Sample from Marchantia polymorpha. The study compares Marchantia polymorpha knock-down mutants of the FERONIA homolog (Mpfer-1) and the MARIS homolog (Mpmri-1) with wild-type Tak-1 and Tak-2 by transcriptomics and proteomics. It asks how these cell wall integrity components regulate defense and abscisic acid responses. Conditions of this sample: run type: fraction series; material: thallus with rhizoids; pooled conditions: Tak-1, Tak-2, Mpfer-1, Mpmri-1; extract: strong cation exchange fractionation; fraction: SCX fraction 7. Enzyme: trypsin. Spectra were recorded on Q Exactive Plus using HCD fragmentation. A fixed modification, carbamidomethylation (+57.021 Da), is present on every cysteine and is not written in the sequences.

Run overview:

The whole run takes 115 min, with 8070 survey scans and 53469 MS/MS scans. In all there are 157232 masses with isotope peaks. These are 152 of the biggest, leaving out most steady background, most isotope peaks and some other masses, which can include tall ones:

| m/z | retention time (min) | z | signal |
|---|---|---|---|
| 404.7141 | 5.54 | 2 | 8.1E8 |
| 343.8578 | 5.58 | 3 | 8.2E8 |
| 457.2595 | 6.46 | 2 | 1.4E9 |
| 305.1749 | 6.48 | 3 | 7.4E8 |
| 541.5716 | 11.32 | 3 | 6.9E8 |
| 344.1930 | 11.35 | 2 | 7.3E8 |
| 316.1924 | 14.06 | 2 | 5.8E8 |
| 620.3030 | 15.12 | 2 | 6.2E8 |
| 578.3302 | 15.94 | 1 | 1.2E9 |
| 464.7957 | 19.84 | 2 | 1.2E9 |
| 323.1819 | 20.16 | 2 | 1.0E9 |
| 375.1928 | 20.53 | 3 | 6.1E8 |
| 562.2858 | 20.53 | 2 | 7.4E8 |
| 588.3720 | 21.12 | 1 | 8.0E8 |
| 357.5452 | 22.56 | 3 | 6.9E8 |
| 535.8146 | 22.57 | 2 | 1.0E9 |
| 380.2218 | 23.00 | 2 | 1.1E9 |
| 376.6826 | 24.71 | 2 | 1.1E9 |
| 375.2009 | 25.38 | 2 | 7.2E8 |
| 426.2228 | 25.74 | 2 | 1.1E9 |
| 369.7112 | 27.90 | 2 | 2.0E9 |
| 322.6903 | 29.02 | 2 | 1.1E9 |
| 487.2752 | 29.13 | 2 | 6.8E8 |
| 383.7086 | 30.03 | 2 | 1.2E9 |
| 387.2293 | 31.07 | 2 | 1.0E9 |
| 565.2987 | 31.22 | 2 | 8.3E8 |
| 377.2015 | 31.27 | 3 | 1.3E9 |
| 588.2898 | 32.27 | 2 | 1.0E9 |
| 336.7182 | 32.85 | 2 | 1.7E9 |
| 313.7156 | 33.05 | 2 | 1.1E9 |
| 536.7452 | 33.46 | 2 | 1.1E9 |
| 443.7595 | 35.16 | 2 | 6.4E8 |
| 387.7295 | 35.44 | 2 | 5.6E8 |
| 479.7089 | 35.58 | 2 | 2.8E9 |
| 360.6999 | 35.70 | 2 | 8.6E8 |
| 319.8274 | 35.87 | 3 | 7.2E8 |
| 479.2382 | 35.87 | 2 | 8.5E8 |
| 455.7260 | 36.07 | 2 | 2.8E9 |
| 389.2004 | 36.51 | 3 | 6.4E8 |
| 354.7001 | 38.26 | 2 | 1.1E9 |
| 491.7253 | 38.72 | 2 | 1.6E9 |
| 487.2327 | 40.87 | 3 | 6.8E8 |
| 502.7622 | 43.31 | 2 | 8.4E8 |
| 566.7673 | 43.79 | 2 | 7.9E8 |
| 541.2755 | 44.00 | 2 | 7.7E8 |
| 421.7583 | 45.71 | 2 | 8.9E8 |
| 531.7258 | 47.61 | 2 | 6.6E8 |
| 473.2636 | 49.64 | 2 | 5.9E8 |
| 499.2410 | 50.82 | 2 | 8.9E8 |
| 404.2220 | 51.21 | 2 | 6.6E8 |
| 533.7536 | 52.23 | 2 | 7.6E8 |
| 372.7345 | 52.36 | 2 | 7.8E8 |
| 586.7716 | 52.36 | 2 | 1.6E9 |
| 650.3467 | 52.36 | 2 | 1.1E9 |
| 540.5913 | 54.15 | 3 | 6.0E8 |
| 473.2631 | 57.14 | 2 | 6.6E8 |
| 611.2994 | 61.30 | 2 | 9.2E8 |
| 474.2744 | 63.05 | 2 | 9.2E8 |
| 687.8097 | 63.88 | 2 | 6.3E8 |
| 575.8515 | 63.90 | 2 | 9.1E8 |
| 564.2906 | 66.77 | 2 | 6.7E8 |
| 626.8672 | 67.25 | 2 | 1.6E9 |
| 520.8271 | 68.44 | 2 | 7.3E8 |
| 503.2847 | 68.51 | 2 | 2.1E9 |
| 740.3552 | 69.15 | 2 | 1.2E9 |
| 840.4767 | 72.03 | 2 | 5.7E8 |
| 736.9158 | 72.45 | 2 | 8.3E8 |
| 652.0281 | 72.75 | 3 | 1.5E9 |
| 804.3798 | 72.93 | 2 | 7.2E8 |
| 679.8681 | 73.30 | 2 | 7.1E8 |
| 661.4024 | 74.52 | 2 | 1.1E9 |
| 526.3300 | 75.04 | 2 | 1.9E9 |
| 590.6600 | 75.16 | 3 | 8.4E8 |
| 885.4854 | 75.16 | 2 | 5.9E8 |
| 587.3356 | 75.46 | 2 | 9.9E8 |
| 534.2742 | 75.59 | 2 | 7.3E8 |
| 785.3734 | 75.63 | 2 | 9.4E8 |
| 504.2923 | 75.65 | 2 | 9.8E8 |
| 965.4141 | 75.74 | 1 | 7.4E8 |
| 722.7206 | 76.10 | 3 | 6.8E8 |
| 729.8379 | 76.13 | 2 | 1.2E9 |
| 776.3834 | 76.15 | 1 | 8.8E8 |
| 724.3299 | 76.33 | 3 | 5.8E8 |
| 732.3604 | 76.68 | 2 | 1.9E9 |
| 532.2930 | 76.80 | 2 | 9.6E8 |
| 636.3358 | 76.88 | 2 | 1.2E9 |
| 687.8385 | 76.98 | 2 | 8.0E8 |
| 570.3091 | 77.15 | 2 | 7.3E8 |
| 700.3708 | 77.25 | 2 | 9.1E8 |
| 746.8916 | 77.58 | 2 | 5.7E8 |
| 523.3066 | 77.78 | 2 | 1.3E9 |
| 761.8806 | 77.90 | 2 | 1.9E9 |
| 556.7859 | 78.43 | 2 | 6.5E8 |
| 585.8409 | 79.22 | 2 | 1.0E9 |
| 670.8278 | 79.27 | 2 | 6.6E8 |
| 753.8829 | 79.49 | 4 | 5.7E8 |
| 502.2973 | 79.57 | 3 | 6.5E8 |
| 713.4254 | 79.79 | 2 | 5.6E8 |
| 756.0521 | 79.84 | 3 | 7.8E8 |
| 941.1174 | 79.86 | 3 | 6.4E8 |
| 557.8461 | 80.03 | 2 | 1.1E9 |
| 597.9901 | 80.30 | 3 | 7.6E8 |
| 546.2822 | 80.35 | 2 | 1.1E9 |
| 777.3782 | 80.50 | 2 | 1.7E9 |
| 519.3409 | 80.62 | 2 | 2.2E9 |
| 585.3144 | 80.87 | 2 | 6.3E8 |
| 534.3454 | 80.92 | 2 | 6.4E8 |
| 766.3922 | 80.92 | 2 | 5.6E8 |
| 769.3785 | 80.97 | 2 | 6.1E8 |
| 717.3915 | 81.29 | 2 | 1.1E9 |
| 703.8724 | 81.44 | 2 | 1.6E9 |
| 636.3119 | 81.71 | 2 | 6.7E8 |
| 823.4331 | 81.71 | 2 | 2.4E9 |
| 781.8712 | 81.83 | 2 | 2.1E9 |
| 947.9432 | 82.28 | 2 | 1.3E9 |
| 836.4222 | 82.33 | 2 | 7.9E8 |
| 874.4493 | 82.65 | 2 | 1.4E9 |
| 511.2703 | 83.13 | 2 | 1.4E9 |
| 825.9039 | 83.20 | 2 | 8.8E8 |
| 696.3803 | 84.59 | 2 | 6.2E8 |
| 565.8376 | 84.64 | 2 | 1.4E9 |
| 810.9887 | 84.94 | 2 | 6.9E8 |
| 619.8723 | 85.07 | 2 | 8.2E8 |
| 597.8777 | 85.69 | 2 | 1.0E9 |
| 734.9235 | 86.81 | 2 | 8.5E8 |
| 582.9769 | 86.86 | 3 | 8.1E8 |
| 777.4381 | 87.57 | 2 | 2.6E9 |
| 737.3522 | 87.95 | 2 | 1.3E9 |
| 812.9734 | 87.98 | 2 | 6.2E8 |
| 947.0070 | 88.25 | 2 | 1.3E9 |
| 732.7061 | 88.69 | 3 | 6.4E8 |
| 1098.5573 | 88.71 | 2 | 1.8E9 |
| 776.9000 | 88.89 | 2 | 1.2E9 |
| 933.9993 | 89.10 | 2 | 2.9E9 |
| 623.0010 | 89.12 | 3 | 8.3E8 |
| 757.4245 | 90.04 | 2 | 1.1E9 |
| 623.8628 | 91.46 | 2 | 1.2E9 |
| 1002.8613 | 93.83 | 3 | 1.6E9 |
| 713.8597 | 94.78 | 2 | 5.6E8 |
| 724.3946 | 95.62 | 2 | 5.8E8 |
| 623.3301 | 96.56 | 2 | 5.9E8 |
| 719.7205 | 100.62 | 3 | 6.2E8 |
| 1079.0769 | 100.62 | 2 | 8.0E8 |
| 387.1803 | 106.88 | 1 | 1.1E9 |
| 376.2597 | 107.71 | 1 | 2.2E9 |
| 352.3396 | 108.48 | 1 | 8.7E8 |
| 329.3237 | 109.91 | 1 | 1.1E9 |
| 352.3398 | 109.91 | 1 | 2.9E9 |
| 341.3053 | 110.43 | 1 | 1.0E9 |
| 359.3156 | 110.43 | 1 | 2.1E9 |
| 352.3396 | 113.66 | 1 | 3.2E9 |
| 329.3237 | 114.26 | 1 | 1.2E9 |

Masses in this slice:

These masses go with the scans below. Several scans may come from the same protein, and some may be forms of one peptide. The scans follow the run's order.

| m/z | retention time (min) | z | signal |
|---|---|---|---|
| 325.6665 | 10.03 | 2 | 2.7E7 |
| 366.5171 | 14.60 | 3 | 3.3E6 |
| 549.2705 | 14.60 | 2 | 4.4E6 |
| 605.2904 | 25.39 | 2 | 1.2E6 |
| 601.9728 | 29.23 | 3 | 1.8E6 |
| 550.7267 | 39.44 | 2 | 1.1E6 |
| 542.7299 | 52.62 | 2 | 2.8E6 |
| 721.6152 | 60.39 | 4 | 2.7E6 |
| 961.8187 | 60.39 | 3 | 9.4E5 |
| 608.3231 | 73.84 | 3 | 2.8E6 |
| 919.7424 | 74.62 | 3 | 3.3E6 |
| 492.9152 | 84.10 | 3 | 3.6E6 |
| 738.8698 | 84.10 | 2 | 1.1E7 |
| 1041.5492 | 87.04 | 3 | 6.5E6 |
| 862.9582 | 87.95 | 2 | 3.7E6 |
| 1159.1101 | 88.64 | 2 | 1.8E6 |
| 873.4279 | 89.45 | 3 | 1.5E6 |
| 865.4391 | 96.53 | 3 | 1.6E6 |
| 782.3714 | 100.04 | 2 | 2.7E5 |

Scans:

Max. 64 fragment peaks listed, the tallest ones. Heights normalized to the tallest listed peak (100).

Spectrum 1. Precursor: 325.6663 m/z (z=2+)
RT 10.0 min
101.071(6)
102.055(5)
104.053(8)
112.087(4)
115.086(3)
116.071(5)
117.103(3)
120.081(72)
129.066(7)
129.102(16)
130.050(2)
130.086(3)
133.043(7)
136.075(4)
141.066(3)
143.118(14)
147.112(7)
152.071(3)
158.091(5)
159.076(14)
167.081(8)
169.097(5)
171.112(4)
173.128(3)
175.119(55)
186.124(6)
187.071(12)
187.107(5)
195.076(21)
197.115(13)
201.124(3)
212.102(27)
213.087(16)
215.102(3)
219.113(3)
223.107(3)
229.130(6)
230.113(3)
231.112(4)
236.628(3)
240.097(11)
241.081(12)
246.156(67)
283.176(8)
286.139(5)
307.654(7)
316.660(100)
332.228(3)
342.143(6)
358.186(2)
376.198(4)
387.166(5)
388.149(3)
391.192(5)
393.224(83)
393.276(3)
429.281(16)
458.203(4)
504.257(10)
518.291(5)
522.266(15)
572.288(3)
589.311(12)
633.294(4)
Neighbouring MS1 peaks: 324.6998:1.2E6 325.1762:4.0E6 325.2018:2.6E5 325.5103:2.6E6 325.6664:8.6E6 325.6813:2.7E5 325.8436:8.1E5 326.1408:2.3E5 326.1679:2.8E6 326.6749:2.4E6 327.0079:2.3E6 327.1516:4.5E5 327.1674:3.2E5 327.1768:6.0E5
Peak assignments: nothing assigned
Candidate sequences: unknown

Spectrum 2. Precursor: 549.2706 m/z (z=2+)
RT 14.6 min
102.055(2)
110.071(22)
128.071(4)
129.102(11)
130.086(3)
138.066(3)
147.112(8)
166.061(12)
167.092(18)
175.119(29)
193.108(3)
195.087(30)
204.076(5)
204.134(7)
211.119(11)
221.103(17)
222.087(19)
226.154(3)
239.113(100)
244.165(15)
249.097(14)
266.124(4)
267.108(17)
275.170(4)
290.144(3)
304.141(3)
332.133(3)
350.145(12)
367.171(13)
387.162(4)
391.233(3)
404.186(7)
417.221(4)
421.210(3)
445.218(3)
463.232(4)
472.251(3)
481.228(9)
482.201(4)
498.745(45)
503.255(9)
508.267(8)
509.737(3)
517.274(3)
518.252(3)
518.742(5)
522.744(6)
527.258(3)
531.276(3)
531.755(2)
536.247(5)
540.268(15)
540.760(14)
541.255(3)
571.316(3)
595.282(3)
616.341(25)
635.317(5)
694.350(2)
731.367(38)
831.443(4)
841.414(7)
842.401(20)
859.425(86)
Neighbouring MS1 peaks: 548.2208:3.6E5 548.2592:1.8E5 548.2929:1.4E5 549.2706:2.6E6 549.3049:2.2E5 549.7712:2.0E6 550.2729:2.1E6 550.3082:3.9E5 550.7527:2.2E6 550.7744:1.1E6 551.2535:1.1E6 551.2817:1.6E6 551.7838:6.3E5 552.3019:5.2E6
Peak assignments:
110.071,immonium H
175.119,y1
211.119,a2
221.103,b2-H2O
239.113,b2
266.124,int(HQ)
290.144,y2
350.145,b3-NH3
367.171,b3
387.162,y3-NH3
404.186,y3
421.210,y7-H2O^2
482.201,b4
498.745,y8^2
503.255,y4
540.268,p-H2O^2
540.760,p-NH3^2
595.282,b5
616.341,y5
694.350,b6
731.367,y6
841.414,y7-H2O
842.401,y7-NH3
859.425,y7
Candidate sequences:
- THQDLVNDR (99%)

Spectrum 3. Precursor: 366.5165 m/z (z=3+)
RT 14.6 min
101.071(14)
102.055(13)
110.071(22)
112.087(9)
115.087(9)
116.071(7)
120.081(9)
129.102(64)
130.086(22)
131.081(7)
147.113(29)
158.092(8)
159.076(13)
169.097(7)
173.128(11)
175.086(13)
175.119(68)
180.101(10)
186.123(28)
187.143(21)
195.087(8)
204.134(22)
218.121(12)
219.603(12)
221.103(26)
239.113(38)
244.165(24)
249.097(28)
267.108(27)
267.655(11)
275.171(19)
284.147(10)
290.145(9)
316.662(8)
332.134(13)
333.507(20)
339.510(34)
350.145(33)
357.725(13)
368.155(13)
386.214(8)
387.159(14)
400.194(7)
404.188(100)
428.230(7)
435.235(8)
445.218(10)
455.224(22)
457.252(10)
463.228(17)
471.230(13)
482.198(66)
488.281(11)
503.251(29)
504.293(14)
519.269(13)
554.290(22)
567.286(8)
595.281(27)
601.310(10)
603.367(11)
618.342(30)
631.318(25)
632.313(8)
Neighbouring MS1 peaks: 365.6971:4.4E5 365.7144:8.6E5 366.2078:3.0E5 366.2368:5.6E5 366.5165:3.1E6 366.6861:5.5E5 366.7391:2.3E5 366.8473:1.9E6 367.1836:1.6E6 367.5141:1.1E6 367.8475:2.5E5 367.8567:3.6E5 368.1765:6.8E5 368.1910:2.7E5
Same neutral mass as scan 2, at another charge and at about the same time. The peaks in common include scan 2's b2, b4, b5, y1, y2, y3 and y4.
Peak assignments:
101.071,immonium Q
110.071,immonium H
112.087,immonium R-NH3
158.092,y1-NH3
175.086,b3-H2O^2
175.119,y1
221.103,b2-H2O
239.113,b2
290.145,y2
350.145,b3-NH3
387.159,y3-NH3
404.188,y3
482.198,b4
503.251,y4
567.286,a5
595.281,b5
Candidate sequences:
- THQDLVNDR (99%)

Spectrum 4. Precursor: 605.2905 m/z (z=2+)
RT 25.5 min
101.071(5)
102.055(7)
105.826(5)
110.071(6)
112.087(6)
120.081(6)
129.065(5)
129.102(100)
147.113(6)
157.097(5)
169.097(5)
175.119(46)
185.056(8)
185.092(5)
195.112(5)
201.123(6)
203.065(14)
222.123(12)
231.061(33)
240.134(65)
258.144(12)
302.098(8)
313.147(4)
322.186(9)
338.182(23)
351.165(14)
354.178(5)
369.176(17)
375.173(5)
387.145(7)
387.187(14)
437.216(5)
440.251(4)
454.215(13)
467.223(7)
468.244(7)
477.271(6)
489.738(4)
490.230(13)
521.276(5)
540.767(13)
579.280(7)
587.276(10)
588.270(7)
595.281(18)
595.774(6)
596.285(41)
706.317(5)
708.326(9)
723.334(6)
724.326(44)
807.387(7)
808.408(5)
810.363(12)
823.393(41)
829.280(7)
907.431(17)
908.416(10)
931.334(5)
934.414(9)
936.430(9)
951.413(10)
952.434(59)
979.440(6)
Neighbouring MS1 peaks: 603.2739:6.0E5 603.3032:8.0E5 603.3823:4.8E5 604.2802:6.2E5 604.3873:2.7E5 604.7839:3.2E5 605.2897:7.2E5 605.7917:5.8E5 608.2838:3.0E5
Peak assignments:
102.055,immonium E
112.087,immonium R-NH3
120.081,immonium F
175.119,y1
201.123,b2
240.134,b3-H2O
258.144,b3
369.176,b4-H2O
387.187,b4
596.285,p-H2O^2
823.393,y7
952.434,y8
Candidate sequences:
- TVGEEDFGLSR (35%)

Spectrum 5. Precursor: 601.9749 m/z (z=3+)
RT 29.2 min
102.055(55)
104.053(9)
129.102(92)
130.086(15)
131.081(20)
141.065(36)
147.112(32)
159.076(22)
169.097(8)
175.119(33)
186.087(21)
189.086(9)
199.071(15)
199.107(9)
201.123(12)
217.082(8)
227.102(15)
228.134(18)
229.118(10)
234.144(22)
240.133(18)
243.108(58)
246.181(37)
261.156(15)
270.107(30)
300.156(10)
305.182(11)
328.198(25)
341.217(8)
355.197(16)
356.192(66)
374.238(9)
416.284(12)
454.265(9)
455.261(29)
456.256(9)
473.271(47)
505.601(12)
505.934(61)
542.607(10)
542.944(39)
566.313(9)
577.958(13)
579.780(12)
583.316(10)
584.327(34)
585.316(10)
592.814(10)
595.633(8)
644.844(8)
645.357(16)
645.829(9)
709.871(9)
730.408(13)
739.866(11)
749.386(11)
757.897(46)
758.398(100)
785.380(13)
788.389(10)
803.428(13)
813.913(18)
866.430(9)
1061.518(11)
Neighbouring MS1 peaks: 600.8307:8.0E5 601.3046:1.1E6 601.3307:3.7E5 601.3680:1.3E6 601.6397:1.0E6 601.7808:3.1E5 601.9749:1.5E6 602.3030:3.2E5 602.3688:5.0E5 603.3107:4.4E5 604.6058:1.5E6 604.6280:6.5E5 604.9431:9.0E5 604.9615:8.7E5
Peak assignments:
102.055,immonium E
104.053,immonium M
129.102,y1-H2O
130.086,y1-NH3
131.081,a2
141.065,b2-H2O
147.112,y1
159.076,b2
228.134,y5-H2O^2
234.144,y2
240.133,int(PAA)
270.107,b3-H2O
300.156,int(VEA)
305.182,y3
355.197,int(PEK)
454.265,int(PEKV)
455.261,y5-H2O
473.271,y5
505.601,y14^3
505.934,y14^3 13C
595.633,p-NH3^3
644.844,y12^2
730.408,y7
749.386,y14-NH3^2
757.897,y14^2
758.398,y14^2 13C
813.913,y15-NH3^2
1061.518,y10
Candidate sequences:
- ASEPEKVEAMKEPAASK with an M+2 precursor (99%)

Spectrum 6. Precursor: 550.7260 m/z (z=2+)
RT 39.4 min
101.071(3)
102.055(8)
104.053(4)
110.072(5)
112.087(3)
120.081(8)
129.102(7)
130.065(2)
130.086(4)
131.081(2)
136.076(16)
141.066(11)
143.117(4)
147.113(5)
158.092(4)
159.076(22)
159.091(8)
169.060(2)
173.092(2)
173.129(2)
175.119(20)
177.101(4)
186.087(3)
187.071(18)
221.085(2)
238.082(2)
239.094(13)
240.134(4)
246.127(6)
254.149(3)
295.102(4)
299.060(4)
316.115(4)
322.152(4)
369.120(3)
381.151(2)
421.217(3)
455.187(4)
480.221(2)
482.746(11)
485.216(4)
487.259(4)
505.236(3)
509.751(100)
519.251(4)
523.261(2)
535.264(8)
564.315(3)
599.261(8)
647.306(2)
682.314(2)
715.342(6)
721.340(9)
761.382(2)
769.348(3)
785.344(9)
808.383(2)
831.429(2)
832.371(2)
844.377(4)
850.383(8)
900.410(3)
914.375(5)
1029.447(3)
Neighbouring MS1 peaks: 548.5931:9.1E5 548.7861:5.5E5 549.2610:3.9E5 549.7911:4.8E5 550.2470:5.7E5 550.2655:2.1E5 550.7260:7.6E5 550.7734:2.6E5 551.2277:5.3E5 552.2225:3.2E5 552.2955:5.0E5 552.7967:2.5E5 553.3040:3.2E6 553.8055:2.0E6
Peak assignments:
102.055,immonium E
104.053,immonium M
112.087,immonium R-NH3
136.076,immonium Y
158.092,y1-NH3
159.076,a2
159.091,immonium W
169.060,b2-H2O
175.119,y1
187.071,b2
316.115,b3
322.152,y2
421.217,y3-CH4SO
485.216,y3
535.264,y4-CH4SO
599.261,y4
721.340,y5-CH4SO
785.344,y5
850.383,y6-CH4SO
914.375,y6
Candidate sequences:
- GEEWNYM[+15.9949]R (99%)

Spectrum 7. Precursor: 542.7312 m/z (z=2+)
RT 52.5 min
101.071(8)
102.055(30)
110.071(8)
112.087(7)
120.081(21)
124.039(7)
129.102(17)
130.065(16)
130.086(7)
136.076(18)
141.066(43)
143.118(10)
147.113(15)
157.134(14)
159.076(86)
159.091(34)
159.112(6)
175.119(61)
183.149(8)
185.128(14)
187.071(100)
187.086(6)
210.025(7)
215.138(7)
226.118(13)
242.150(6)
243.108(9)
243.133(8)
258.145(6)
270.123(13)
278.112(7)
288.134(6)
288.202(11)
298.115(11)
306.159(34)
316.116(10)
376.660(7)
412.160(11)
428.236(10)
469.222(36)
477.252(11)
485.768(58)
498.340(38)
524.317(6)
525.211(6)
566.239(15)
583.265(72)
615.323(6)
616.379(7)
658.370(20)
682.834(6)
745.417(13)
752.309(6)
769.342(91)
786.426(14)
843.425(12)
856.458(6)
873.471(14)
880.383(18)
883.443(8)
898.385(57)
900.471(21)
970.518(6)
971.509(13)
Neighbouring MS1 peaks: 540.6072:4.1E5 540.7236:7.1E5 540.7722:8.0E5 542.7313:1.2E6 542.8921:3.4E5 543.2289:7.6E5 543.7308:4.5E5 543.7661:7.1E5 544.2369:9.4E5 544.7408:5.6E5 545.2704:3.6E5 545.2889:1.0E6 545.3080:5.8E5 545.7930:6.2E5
Compared with scan 6, the neutral mass is about 15.99 Da lighter. Shared peaks include scan 6's b2, b3 and y1. Shifted by that mass: that scan's y2 to 306.159, y3 to 469.222, y4 to 583.265, y5 to 769.342, y6 to 898.385.
Peak assignments:
102.055,immonium E
112.087,immonium R-NH3
136.076,immonium Y
159.076,a2
159.091,immonium W
175.119,y1
187.071,b2
278.112,int(NY)
306.159,y2
316.116,b3
376.660,y5-NH3^2
469.222,y3
566.239,y4-NH3
583.265,y4
769.342,y5
880.383,y6-H2O
898.385,y6
Candidate sequences:
- GEEWNYMR (99%)

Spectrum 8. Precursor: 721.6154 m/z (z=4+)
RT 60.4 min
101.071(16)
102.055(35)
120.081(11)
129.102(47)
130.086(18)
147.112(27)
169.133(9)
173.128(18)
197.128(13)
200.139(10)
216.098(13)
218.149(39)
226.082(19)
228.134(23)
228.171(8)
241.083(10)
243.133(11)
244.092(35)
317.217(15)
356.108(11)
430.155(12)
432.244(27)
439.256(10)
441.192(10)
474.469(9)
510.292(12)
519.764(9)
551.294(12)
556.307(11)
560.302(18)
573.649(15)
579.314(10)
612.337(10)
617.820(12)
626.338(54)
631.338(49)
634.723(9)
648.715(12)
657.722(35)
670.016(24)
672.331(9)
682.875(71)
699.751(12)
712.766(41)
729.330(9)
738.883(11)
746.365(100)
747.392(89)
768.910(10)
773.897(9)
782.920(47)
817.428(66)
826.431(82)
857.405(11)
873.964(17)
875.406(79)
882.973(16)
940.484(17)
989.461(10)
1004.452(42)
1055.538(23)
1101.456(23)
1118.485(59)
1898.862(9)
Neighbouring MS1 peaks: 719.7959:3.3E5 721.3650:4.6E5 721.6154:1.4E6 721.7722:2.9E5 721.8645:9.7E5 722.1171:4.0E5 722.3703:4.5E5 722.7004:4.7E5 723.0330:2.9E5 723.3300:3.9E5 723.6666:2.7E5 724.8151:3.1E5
Peak assignments:
101.071,immonium Q
102.055,immonium E
129.102,y1-H2O
130.086,y1-NH3
147.112,y1
169.133,int(PV-CO)
197.128,int(PV)
200.139,y2-H2O
216.098,int(DQ-CO)
218.149,y2
228.134,int(VQ)
228.171,b2
243.133,int(LE)
244.092,int(DQ)
317.217,y3
430.155,int(DAQD)
432.244,y4
439.256,int(PVLE)
510.292,int(PVLEA)
519.764,b9-NH3^2
551.294,b15^3
556.307,b5
560.302,y5
617.820,b11-NH3^2
626.338,b11^2
631.338,y6
670.016,b18^3
682.875,b12^2
729.330,y7-NH3
738.883,b13-NH3^2
746.365,y7
747.392,b13^2
782.920,b14^2
817.428,b15-H2O^2
826.431,b15^2
857.405,y8-H2O
873.964,b16-H2O^2
875.406,y8
882.973,b16^2
1004.452,y9
1055.538,b9
1101.456,y10-NH3
1118.485,y10
Candidate sequences:
- KVQAEKDQQPVLEASLNEEDAQDVAK with an M+1 precursor (99%)

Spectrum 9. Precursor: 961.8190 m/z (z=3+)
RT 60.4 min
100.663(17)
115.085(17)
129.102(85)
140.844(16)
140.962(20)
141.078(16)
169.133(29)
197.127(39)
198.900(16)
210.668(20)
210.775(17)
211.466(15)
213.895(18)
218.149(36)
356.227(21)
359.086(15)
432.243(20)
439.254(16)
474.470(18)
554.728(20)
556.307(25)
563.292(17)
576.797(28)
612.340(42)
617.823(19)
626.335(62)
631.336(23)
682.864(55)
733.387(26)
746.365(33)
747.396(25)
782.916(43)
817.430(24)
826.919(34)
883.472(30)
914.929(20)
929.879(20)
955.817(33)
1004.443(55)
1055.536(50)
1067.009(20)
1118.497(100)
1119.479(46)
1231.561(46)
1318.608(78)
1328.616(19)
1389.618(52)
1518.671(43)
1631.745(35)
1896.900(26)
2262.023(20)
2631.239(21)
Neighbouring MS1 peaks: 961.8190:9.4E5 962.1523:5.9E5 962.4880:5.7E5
Peak assignments:
129.102,y1-H2O
169.133,int(PV-CO)
197.127,int(PV)
218.149,y2
356.227,b3
432.243,y4
439.254,int(PVLE)
556.307,b5
576.797,b10^2
617.823,b11-NH3^2
626.335,b11^2
631.336,y6
682.864,b12^2
746.365,y7
747.396,b13^2
782.916,b14^2
817.430,b15-H2O^2
955.817,p-NH3^3
1004.443,y9
1055.536,b9
1118.497,y10
1231.561,y11
1318.608,y12
1389.618,y13
1518.671,y14
1631.745,y15
Candidate sequences:
- KVQAEKDQQPVLEASLNEEDAQDVAK with an M+1 precursor (99%)

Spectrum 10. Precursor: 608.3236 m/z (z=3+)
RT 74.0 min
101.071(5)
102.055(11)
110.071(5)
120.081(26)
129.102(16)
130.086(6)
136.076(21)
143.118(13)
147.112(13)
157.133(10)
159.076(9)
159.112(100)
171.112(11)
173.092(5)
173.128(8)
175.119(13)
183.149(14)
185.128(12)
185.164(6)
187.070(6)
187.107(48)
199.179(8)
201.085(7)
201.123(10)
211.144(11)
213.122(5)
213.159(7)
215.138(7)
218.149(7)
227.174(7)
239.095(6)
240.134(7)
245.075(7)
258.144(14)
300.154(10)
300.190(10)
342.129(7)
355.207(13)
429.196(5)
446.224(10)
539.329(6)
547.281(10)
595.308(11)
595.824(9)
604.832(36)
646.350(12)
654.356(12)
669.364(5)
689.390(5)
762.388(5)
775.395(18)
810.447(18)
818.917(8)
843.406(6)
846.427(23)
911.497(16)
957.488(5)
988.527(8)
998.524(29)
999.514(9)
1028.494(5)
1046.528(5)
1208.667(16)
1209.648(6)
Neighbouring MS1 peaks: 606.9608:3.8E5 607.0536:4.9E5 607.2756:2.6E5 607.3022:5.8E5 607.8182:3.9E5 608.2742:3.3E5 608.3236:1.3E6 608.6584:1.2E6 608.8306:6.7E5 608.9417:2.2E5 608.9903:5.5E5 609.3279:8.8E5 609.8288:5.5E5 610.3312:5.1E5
Peak assignments:
102.055,immonium E
110.071,immonium H
129.102,y1-H2O
130.086,y1-NH3
147.112,y1
157.133,int(LA-CO)
159.076,int(TG)
159.112,a2
183.149,int(PL-CO)
185.128,int(LA)
185.164,int(VL-CO)
187.070,int(AD)
187.107,b2
201.123,y2-NH3
211.144,int(PL)
213.159,int(VL)
218.149,y2
240.134,int(TGV-H2O)
245.075,int(DE)
258.144,int(TGV)
300.154,int(LAD)
300.190,b3
342.129,int(DEP)
355.207,y3
429.196,int(LADE)
539.329,y5
595.824,y12-H2O^2
604.832,y12^2
654.356,y6
669.364,y13^2
762.388,y15^2
810.447,y8
818.917,y16^2
911.497,y9
998.524,y10
1208.667,y12
Candidate sequences:
- SVLADEPLSTGVDAIHAK (99%)

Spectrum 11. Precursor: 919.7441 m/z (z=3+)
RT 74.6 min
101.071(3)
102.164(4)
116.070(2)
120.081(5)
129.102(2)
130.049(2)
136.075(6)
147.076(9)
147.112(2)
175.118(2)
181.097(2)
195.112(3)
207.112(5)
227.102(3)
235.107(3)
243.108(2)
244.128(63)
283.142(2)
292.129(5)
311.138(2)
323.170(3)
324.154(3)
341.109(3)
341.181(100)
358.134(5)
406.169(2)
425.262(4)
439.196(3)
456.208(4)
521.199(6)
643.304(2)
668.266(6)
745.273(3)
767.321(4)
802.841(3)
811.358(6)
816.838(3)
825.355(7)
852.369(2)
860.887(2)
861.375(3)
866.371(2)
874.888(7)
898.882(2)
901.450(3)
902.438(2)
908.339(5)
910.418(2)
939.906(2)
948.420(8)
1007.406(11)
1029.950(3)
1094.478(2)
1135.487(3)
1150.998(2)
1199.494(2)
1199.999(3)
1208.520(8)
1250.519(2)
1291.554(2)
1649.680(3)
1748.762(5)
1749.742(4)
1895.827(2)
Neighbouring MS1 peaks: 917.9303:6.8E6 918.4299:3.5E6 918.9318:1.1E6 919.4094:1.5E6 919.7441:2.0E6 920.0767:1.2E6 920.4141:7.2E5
Peak assignments:
101.071,immonium Q
120.081,immonium F
130.049,y1-NH3
136.075,immonium Y
147.076,y1
195.112,int(PP)
207.112,a2
227.102,y2-NH3
235.107,b2
243.108,int(QN)
244.128,y2
283.142,int(FY-CO)
292.129,int(YQ)
311.138,int(FY)
323.170,y3-H2O
324.154,y3-NH3
341.181,y3
358.134,int(QND)
406.169,int(YQN)
439.196,int(FYQ)
456.208,y4
521.199,int(YQND)
745.273,b6
816.838,b14-NH3^2
825.355,b14^2
861.375,y7
866.371,b15-NH3^2
874.888,b15^2
908.339,b7
939.906,b16-NH3^2
948.420,b16^2
1007.406,b8
1029.950,b17^2
1135.487,b9
1150.998,b19^2
1199.494,b20-H2O^2
1199.999,b20-NH3^2
1208.520,b20^2
1250.519,b10
1649.680,b14
1748.762,b15
1895.827,b16
Candidate sequences:
- SFEEDHYVKDEGNVVFYQNDPPQ with an M+1 precursor (99%)

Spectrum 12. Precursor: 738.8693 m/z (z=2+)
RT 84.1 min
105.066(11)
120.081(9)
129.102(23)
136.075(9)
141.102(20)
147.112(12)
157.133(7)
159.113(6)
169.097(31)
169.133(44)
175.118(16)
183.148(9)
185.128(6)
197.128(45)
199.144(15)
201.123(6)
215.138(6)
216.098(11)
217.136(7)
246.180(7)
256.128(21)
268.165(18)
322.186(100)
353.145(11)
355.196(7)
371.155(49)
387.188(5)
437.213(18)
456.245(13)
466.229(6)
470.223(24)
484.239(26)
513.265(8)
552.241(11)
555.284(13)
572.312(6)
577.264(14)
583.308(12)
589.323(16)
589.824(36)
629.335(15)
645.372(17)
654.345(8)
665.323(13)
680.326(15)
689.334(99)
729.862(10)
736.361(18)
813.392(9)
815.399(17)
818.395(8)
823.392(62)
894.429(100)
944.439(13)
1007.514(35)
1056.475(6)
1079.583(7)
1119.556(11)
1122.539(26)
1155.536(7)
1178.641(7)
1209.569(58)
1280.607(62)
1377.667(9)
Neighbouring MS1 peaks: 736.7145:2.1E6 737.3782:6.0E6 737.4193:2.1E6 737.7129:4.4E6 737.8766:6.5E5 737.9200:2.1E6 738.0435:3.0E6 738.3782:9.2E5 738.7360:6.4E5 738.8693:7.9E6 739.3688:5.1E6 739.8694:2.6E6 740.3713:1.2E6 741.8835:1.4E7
Peak assignments:
120.081,immonium F
141.102,int(PA-CO)
157.133,int(IA-CO)
169.097,int(PA)
169.133,a2
175.118,y1
185.128,int(IA)
197.128,b2
256.128,int(PAS)
268.165,b3
322.186,y2
355.196,b4
371.155,int(PASD)
387.188,int(ASDI)
437.213,y3
470.223,b5
484.239,int(PASDI)
552.241,y4
583.308,b6
654.345,b7
665.323,y5
680.326,y13-H2O^2
689.334,y13^2
729.862,p-H2O^2
736.361,y6
823.392,y7
894.429,y8
1007.514,y9
1122.539,y10
1209.569,y11
1280.607,y12
1377.667,y13
Candidate sequences:
- VPASDIASAIDDFR (99%)

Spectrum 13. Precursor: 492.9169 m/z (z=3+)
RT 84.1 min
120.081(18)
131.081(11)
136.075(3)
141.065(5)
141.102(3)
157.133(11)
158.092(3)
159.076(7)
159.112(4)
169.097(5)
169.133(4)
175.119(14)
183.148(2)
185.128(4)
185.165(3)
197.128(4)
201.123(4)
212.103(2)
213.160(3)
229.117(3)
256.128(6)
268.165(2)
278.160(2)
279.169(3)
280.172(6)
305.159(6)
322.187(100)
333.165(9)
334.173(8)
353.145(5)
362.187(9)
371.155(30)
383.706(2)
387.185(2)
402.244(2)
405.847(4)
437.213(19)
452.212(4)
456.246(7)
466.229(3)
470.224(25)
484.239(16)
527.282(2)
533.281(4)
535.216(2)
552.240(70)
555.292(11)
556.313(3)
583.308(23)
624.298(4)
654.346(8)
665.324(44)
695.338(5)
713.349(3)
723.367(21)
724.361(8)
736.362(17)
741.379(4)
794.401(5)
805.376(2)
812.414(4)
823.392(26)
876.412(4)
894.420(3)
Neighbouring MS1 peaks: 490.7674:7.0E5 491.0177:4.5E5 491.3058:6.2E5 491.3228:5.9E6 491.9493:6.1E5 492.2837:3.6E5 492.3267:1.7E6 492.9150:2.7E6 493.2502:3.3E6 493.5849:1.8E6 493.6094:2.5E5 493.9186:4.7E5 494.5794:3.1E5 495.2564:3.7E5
Same neutral mass as scan 12, at another charge and at about the same time. Shared peaks include that scan's b7, y1, y2, y3, y4, y5, y6 and y7.
Peak assignments:
120.081,immonium F
131.081,int(AS-CO)
141.065,int(AS-H2O)
141.102,int(PA-CO)
157.133,int(IA-CO)
158.092,y1-NH3
159.076,int(AS)
169.097,int(PA)
169.133,a2
175.119,y1
185.128,int(IA)
197.128,b2
201.123,int(DI-CO)
229.117,int(DI)
256.128,int(PAS)
268.165,b3
305.159,y2-NH3
322.187,y2
333.165,y5^2
371.155,int(PASD)
387.185,int(ASDI)
437.213,y3
452.212,b5-H2O
470.224,b5
484.239,int(PASDI)
535.216,y4-NH3
552.240,y4
583.308,b6
654.346,b7
665.324,y5
723.367,b8-H2O
736.362,y6
741.379,b8
794.401,b9-H2O
805.376,y7-H2O
812.414,b9
823.392,y7
876.412,y8-H2O
Candidate sequences:
- VPASDIASAIDDFR (99%)

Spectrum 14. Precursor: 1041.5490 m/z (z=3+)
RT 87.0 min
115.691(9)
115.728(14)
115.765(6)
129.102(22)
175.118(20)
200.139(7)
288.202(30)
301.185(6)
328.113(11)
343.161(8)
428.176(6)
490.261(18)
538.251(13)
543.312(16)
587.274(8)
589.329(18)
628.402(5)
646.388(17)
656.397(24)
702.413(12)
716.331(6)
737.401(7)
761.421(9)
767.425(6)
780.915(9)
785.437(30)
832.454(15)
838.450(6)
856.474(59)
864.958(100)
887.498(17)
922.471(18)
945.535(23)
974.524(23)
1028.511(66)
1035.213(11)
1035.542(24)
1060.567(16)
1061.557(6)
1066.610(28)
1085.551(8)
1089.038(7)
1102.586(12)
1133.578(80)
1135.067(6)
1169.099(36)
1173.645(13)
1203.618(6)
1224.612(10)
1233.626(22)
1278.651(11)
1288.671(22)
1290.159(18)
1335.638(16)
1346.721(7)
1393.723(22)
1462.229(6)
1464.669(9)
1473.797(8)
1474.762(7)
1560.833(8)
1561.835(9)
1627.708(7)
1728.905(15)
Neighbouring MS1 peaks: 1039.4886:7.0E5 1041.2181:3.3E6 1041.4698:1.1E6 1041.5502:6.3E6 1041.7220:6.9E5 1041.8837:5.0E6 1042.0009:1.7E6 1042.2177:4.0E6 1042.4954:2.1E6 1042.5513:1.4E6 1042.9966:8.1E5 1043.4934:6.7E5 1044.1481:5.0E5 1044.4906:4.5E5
Peak assignments:
175.118,y1
200.139,b2
301.185,b3
328.113,int(PDD)
538.251,int(PLPDD)
543.312,b5
628.402,a6
646.388,y6
656.397,b6
737.401,y14^2
761.421,y7
767.425,b7-H2O
780.915,y15^2
785.437,b7
832.454,y8
856.474,b8
864.958,y17^2
922.471,y18^2
945.535,y9
1028.511,y20^2
1035.213,p-H2O^3
1035.542,p-NH3^3
1060.567,y10
1066.610,b10
1089.038,b21^2
1133.578,y22^2
1169.099,y23^2
1173.645,y11
1224.612,y24-H2O^2
1233.626,y24^2
1288.671,y12
1290.159,y25^2
1393.723,b13
1473.797,y14
1560.833,y15
1561.835,y15 13C
1728.905,y17
Candidate sequences:
- KATELLEAPLPDDPASGKDLDLADVTSLAR with an M+1 precursor (99%)

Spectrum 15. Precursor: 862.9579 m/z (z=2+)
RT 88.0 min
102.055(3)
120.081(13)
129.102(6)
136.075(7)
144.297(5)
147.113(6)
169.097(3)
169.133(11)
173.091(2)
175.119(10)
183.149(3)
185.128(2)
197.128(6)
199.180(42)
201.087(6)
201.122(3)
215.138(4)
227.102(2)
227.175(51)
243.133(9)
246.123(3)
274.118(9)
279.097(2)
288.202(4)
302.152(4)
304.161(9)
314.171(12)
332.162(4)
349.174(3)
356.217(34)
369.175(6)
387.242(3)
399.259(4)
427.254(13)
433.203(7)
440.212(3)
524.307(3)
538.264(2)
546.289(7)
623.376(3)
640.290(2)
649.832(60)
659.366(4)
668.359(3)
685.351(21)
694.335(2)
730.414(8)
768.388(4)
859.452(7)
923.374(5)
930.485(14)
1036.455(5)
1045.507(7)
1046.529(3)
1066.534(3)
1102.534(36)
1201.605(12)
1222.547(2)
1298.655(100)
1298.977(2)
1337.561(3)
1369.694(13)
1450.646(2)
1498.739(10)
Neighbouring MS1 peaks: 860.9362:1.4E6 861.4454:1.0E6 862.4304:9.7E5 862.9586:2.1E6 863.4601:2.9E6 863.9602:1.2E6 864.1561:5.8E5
Peak assignments:
102.055,immonium E
169.097,int(AP)
169.133,int(PV-CO)
173.091,int(EA-CO)
175.119,y1
185.128,int(AL)
197.128,int(PV)
199.180,a2
201.087,int(EA)
215.138,int(LE-CO)
227.175,b2
243.133,int(LE)
304.161,y2
314.171,int(LEA)
356.217,b3
369.175,int(PVGD)
399.259,a4
427.254,b4
433.203,y3
440.212,int(PVGDA)
524.307,b5
546.289,y4
623.376,b6
649.832,y12^2
659.366,y5
685.351,y13^2
730.414,y6
859.452,y7
930.485,y8
1045.507,y9
1066.534,b11
1102.534,y10
1201.605,y11
1298.655,y12
1369.694,y13
1498.739,y14
Candidate sequences:
- LLEAPVGDAEALLEER (99%)

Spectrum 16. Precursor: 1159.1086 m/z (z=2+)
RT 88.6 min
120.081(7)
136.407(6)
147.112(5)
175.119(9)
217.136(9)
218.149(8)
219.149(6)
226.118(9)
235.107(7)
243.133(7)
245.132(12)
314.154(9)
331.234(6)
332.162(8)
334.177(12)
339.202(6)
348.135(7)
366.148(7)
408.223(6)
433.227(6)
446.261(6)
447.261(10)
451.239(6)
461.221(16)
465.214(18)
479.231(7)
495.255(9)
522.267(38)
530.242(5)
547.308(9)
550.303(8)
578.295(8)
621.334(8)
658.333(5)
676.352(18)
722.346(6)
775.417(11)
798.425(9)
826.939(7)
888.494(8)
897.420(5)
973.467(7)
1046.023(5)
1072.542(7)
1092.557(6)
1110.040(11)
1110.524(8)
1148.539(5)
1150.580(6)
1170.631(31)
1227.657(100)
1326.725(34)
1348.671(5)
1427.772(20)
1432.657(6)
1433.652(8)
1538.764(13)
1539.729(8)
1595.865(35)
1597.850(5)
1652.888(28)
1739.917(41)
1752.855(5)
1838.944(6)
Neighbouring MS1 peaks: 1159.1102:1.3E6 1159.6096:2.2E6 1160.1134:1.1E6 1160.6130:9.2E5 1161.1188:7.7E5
Peak assignments:
120.081,immonium F
147.112,y1
217.136,a2
218.149,y2
226.118,int(GPA)
235.107,int(SF)
245.132,b2
314.154,b3-H2O
331.234,y3
332.162,b3
334.177,int(SFV)
348.135,int(MSF-H2O)
366.148,int(MSF)
446.261,y4
451.239,a4
461.221,b4-H2O
465.214,int(MSFV)
479.231,b4
547.308,y5
550.303,a5
578.295,b5
658.333,y6-H2O
676.352,y6
722.346,b7
775.417,y7
798.425,y16^2
826.939,y17^2
888.494,y8
973.467,b10-H2O
1072.542,b11-H2O
1150.580,p-NH3^2
1170.631,y11
1227.657,y12
1326.725,y13
1427.772,y14
1595.865,y16
1652.888,y17
1739.917,y18
Candidate sequences:
- IMSFVSGPATVGPGQIVETDLAK (99%)

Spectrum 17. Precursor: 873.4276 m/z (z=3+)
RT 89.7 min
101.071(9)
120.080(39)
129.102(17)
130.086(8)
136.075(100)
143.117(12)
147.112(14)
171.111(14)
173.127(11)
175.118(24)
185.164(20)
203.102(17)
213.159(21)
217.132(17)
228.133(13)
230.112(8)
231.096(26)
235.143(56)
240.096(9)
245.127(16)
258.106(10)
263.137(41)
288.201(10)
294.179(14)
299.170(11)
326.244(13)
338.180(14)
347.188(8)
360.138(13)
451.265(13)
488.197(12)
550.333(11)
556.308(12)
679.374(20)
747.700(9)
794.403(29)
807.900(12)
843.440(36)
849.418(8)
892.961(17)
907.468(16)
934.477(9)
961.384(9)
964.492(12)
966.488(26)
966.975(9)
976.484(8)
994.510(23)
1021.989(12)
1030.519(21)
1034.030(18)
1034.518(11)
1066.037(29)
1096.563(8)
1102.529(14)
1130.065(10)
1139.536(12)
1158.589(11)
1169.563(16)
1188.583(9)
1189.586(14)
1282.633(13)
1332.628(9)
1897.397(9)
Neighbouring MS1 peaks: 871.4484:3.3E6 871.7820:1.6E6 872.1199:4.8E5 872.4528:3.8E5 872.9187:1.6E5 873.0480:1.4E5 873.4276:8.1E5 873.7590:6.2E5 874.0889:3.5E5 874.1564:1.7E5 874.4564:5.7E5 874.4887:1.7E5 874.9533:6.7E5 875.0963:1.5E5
Peak assignments:
101.071,immonium Q
129.102,y1-H2O
130.086,y1-NH3
147.112,y1
203.102,a2
231.096,b2
258.106,int(AAD)
347.188,y3
360.138,b3
488.197,b4
843.440,y16^2
892.961,y17^2
934.477,b17-H2O^2
966.488,y18^2
1021.989,y19-NH3^2
1030.519,y19^2
1034.030,y20-CH4SO^2
1066.037,y20^2
1130.065,y21^2
1188.583,y11
Candidate sequences:
- TEEQAQM[+15.9949]VAELAIALRDEAADAEK (90%)

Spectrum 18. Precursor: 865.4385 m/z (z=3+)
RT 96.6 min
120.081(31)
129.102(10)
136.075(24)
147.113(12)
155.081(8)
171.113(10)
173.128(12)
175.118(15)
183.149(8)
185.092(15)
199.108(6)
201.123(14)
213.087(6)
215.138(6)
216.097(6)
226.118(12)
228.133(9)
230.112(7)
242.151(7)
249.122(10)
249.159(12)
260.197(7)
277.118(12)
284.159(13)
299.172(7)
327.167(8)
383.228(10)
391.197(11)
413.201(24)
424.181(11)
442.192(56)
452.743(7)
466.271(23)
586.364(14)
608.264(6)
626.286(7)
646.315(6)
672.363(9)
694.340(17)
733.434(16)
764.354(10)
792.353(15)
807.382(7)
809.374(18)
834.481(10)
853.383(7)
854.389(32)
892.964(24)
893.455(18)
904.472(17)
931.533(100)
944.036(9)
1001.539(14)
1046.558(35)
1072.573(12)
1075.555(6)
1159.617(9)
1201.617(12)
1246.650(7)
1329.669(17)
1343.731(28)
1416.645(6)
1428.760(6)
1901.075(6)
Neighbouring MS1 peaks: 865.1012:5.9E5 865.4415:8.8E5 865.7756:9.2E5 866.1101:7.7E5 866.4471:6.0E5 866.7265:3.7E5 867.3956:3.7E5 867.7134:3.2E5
Peak assignments:
120.081,immonium F
136.075,immonium Y
155.081,int(PG)
171.113,int(PT-CO)
173.128,int(SL-CO)
175.118,y1
185.092,int(PS)
199.108,int(PT)
201.123,int(SL)
213.087,int(DP)
226.118,int(PGA)
228.133,int(NL)
230.112,int(GAT)
249.122,int(TF)
249.159,a2
299.172,int(ANL)
327.167,int(PGAT)
391.197,b3
413.201,int(DPSL)
442.192,int(PGATD)
466.271,y8^2
586.364,y5
672.363,y12^2
733.434,y6
792.353,b7-NH3
809.374,b7
834.481,y7
892.964,y17^2
931.533,y8
1046.558,y9
1343.731,y12
1416.645,b14-H2O
Candidate sequences:
- LYNFN[+0.9840]GVPGATDPSLDPTFANLLR with an M+1 precursor (90%)

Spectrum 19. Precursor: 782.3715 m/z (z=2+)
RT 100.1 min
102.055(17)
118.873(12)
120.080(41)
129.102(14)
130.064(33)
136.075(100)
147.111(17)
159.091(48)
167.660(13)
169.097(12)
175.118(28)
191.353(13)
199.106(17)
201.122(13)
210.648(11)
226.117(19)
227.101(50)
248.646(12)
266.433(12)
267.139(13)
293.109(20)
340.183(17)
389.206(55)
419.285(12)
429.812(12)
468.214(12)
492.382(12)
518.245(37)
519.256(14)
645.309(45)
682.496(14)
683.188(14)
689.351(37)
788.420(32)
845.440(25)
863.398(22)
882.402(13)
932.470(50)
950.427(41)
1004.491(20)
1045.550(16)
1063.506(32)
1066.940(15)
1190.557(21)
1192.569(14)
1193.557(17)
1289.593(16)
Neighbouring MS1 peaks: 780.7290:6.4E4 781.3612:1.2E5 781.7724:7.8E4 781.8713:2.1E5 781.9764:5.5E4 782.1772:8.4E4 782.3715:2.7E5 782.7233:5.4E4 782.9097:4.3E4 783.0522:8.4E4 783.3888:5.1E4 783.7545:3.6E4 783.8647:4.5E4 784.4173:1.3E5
Peak assignments: nothing assigned
Candidate sequences: no reliable match

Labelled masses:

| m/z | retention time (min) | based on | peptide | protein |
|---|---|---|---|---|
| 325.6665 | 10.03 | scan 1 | unknown | - |
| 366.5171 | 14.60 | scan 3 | THQDLVNDR | Protein transport protein SEC23 (A0A176WLJ7) |
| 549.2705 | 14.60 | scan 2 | THQDLVNDR | Protein transport protein SEC23 (A0A176WLJ7) |
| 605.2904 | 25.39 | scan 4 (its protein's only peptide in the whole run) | TVGEEDFGLSR (only a guess) | Acyl-[acyl-carrier-protein] hydrolase (A0A176WQW1), if the peptide is right (rests on one peptide) |
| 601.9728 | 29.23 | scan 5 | ASEPEKVEAMKEPAASK with an M+2 precursor | RCK N-terminal domain-containing protein (A0A2R6WVD4) |
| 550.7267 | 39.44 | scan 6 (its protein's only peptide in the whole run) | GEEWNYM[+15.9949]R | Uncharacterized protein (A0AAF6BKH4) (rests on one peptide) |
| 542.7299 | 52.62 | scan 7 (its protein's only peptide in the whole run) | GEEWNYMR | Uncharacterized protein (A0AAF6BKH4) (rests on one peptide) |
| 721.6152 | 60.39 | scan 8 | KVQAEKDQQPVLEASLNEEDAQDVAK with an M+1 precursor | RCK N-terminal domain-containing protein (A0A2R6WVD4) |
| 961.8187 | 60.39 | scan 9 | KVQAEKDQQPVLEASLNEEDAQDVAK with an M+1 precursor | RCK N-terminal domain-containing protein (A0A2R6WVD4) |
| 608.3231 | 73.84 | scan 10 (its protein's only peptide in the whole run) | SVLADEPLSTGVDAIHAK | Protein DETOXIFICATION (A0AAF6ALF3) (rests on one peptide) |
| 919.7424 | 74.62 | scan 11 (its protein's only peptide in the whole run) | SFEEDHYVKDEGNVVFYQNDPPQ with an M+1 precursor | Uncharacterized protein (A0AAF6BKH4) (rests on one peptide) |
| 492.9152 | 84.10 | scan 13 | VPASDIASAIDDFR | RCK N-terminal domain-containing protein (A0A2R6WVD4) |
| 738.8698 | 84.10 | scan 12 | VPASDIASAIDDFR | RCK N-terminal domain-containing protein (A0A2R6WVD4) |
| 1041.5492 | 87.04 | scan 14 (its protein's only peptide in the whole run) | KATELLEAPLPDDPASGKDLDLADVTSLAR with an M+1 precursor | MalT-like TPR region domain-containing protein (A0AAF6AUT6) (rests on one peptide) |
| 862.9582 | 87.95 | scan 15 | LLEAPVGDAEALLEER | Protein transport protein SEC23 (A0A176WLJ7) |
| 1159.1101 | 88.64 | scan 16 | IMSFVSGPATVGPGQIVETDLAK | Protein transport protein SEC23 (A0A176WLJ7) |
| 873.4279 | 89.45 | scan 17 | TEEQAQM[+15.9949]VAELAIALRDEAADAEK | RCK N-terminal domain-containing protein (A0A2R6WVD4) |
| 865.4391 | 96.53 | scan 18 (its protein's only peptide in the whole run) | LYNFN[+0.9840]GVPGATDPSLDPTFANLLR with an M+1 precursor | Peroxidase (A0AAF6B184) (rests on one peptide) |
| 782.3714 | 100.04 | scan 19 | unknown | - |

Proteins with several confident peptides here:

- Scans 2, 3, 15 and 16: 3 peptides of Protein transport protein SEC23 (AXG93_2884s1070, A0A176WLJ7). These scans cover residues 305-327, 331-339 and 702-717 of its 779 residues.
- Scans 5, 8, 9, 12, 13 and 17: 4 peptides of RCK N-terminal domain-containing protein (MARPO_0055s0072, A0A2R6WVD4). These scans cover residues 248-271, 321-346, 583-599 and 1254-1267 of its 1321 residues.
- Scans 6, 7 and 11: 2 peptides of Uncharacterized protein (Mp_5g20700, A0AAF6BKH4). These scans cover residues 351-358 and 431-453 of its 453 residues.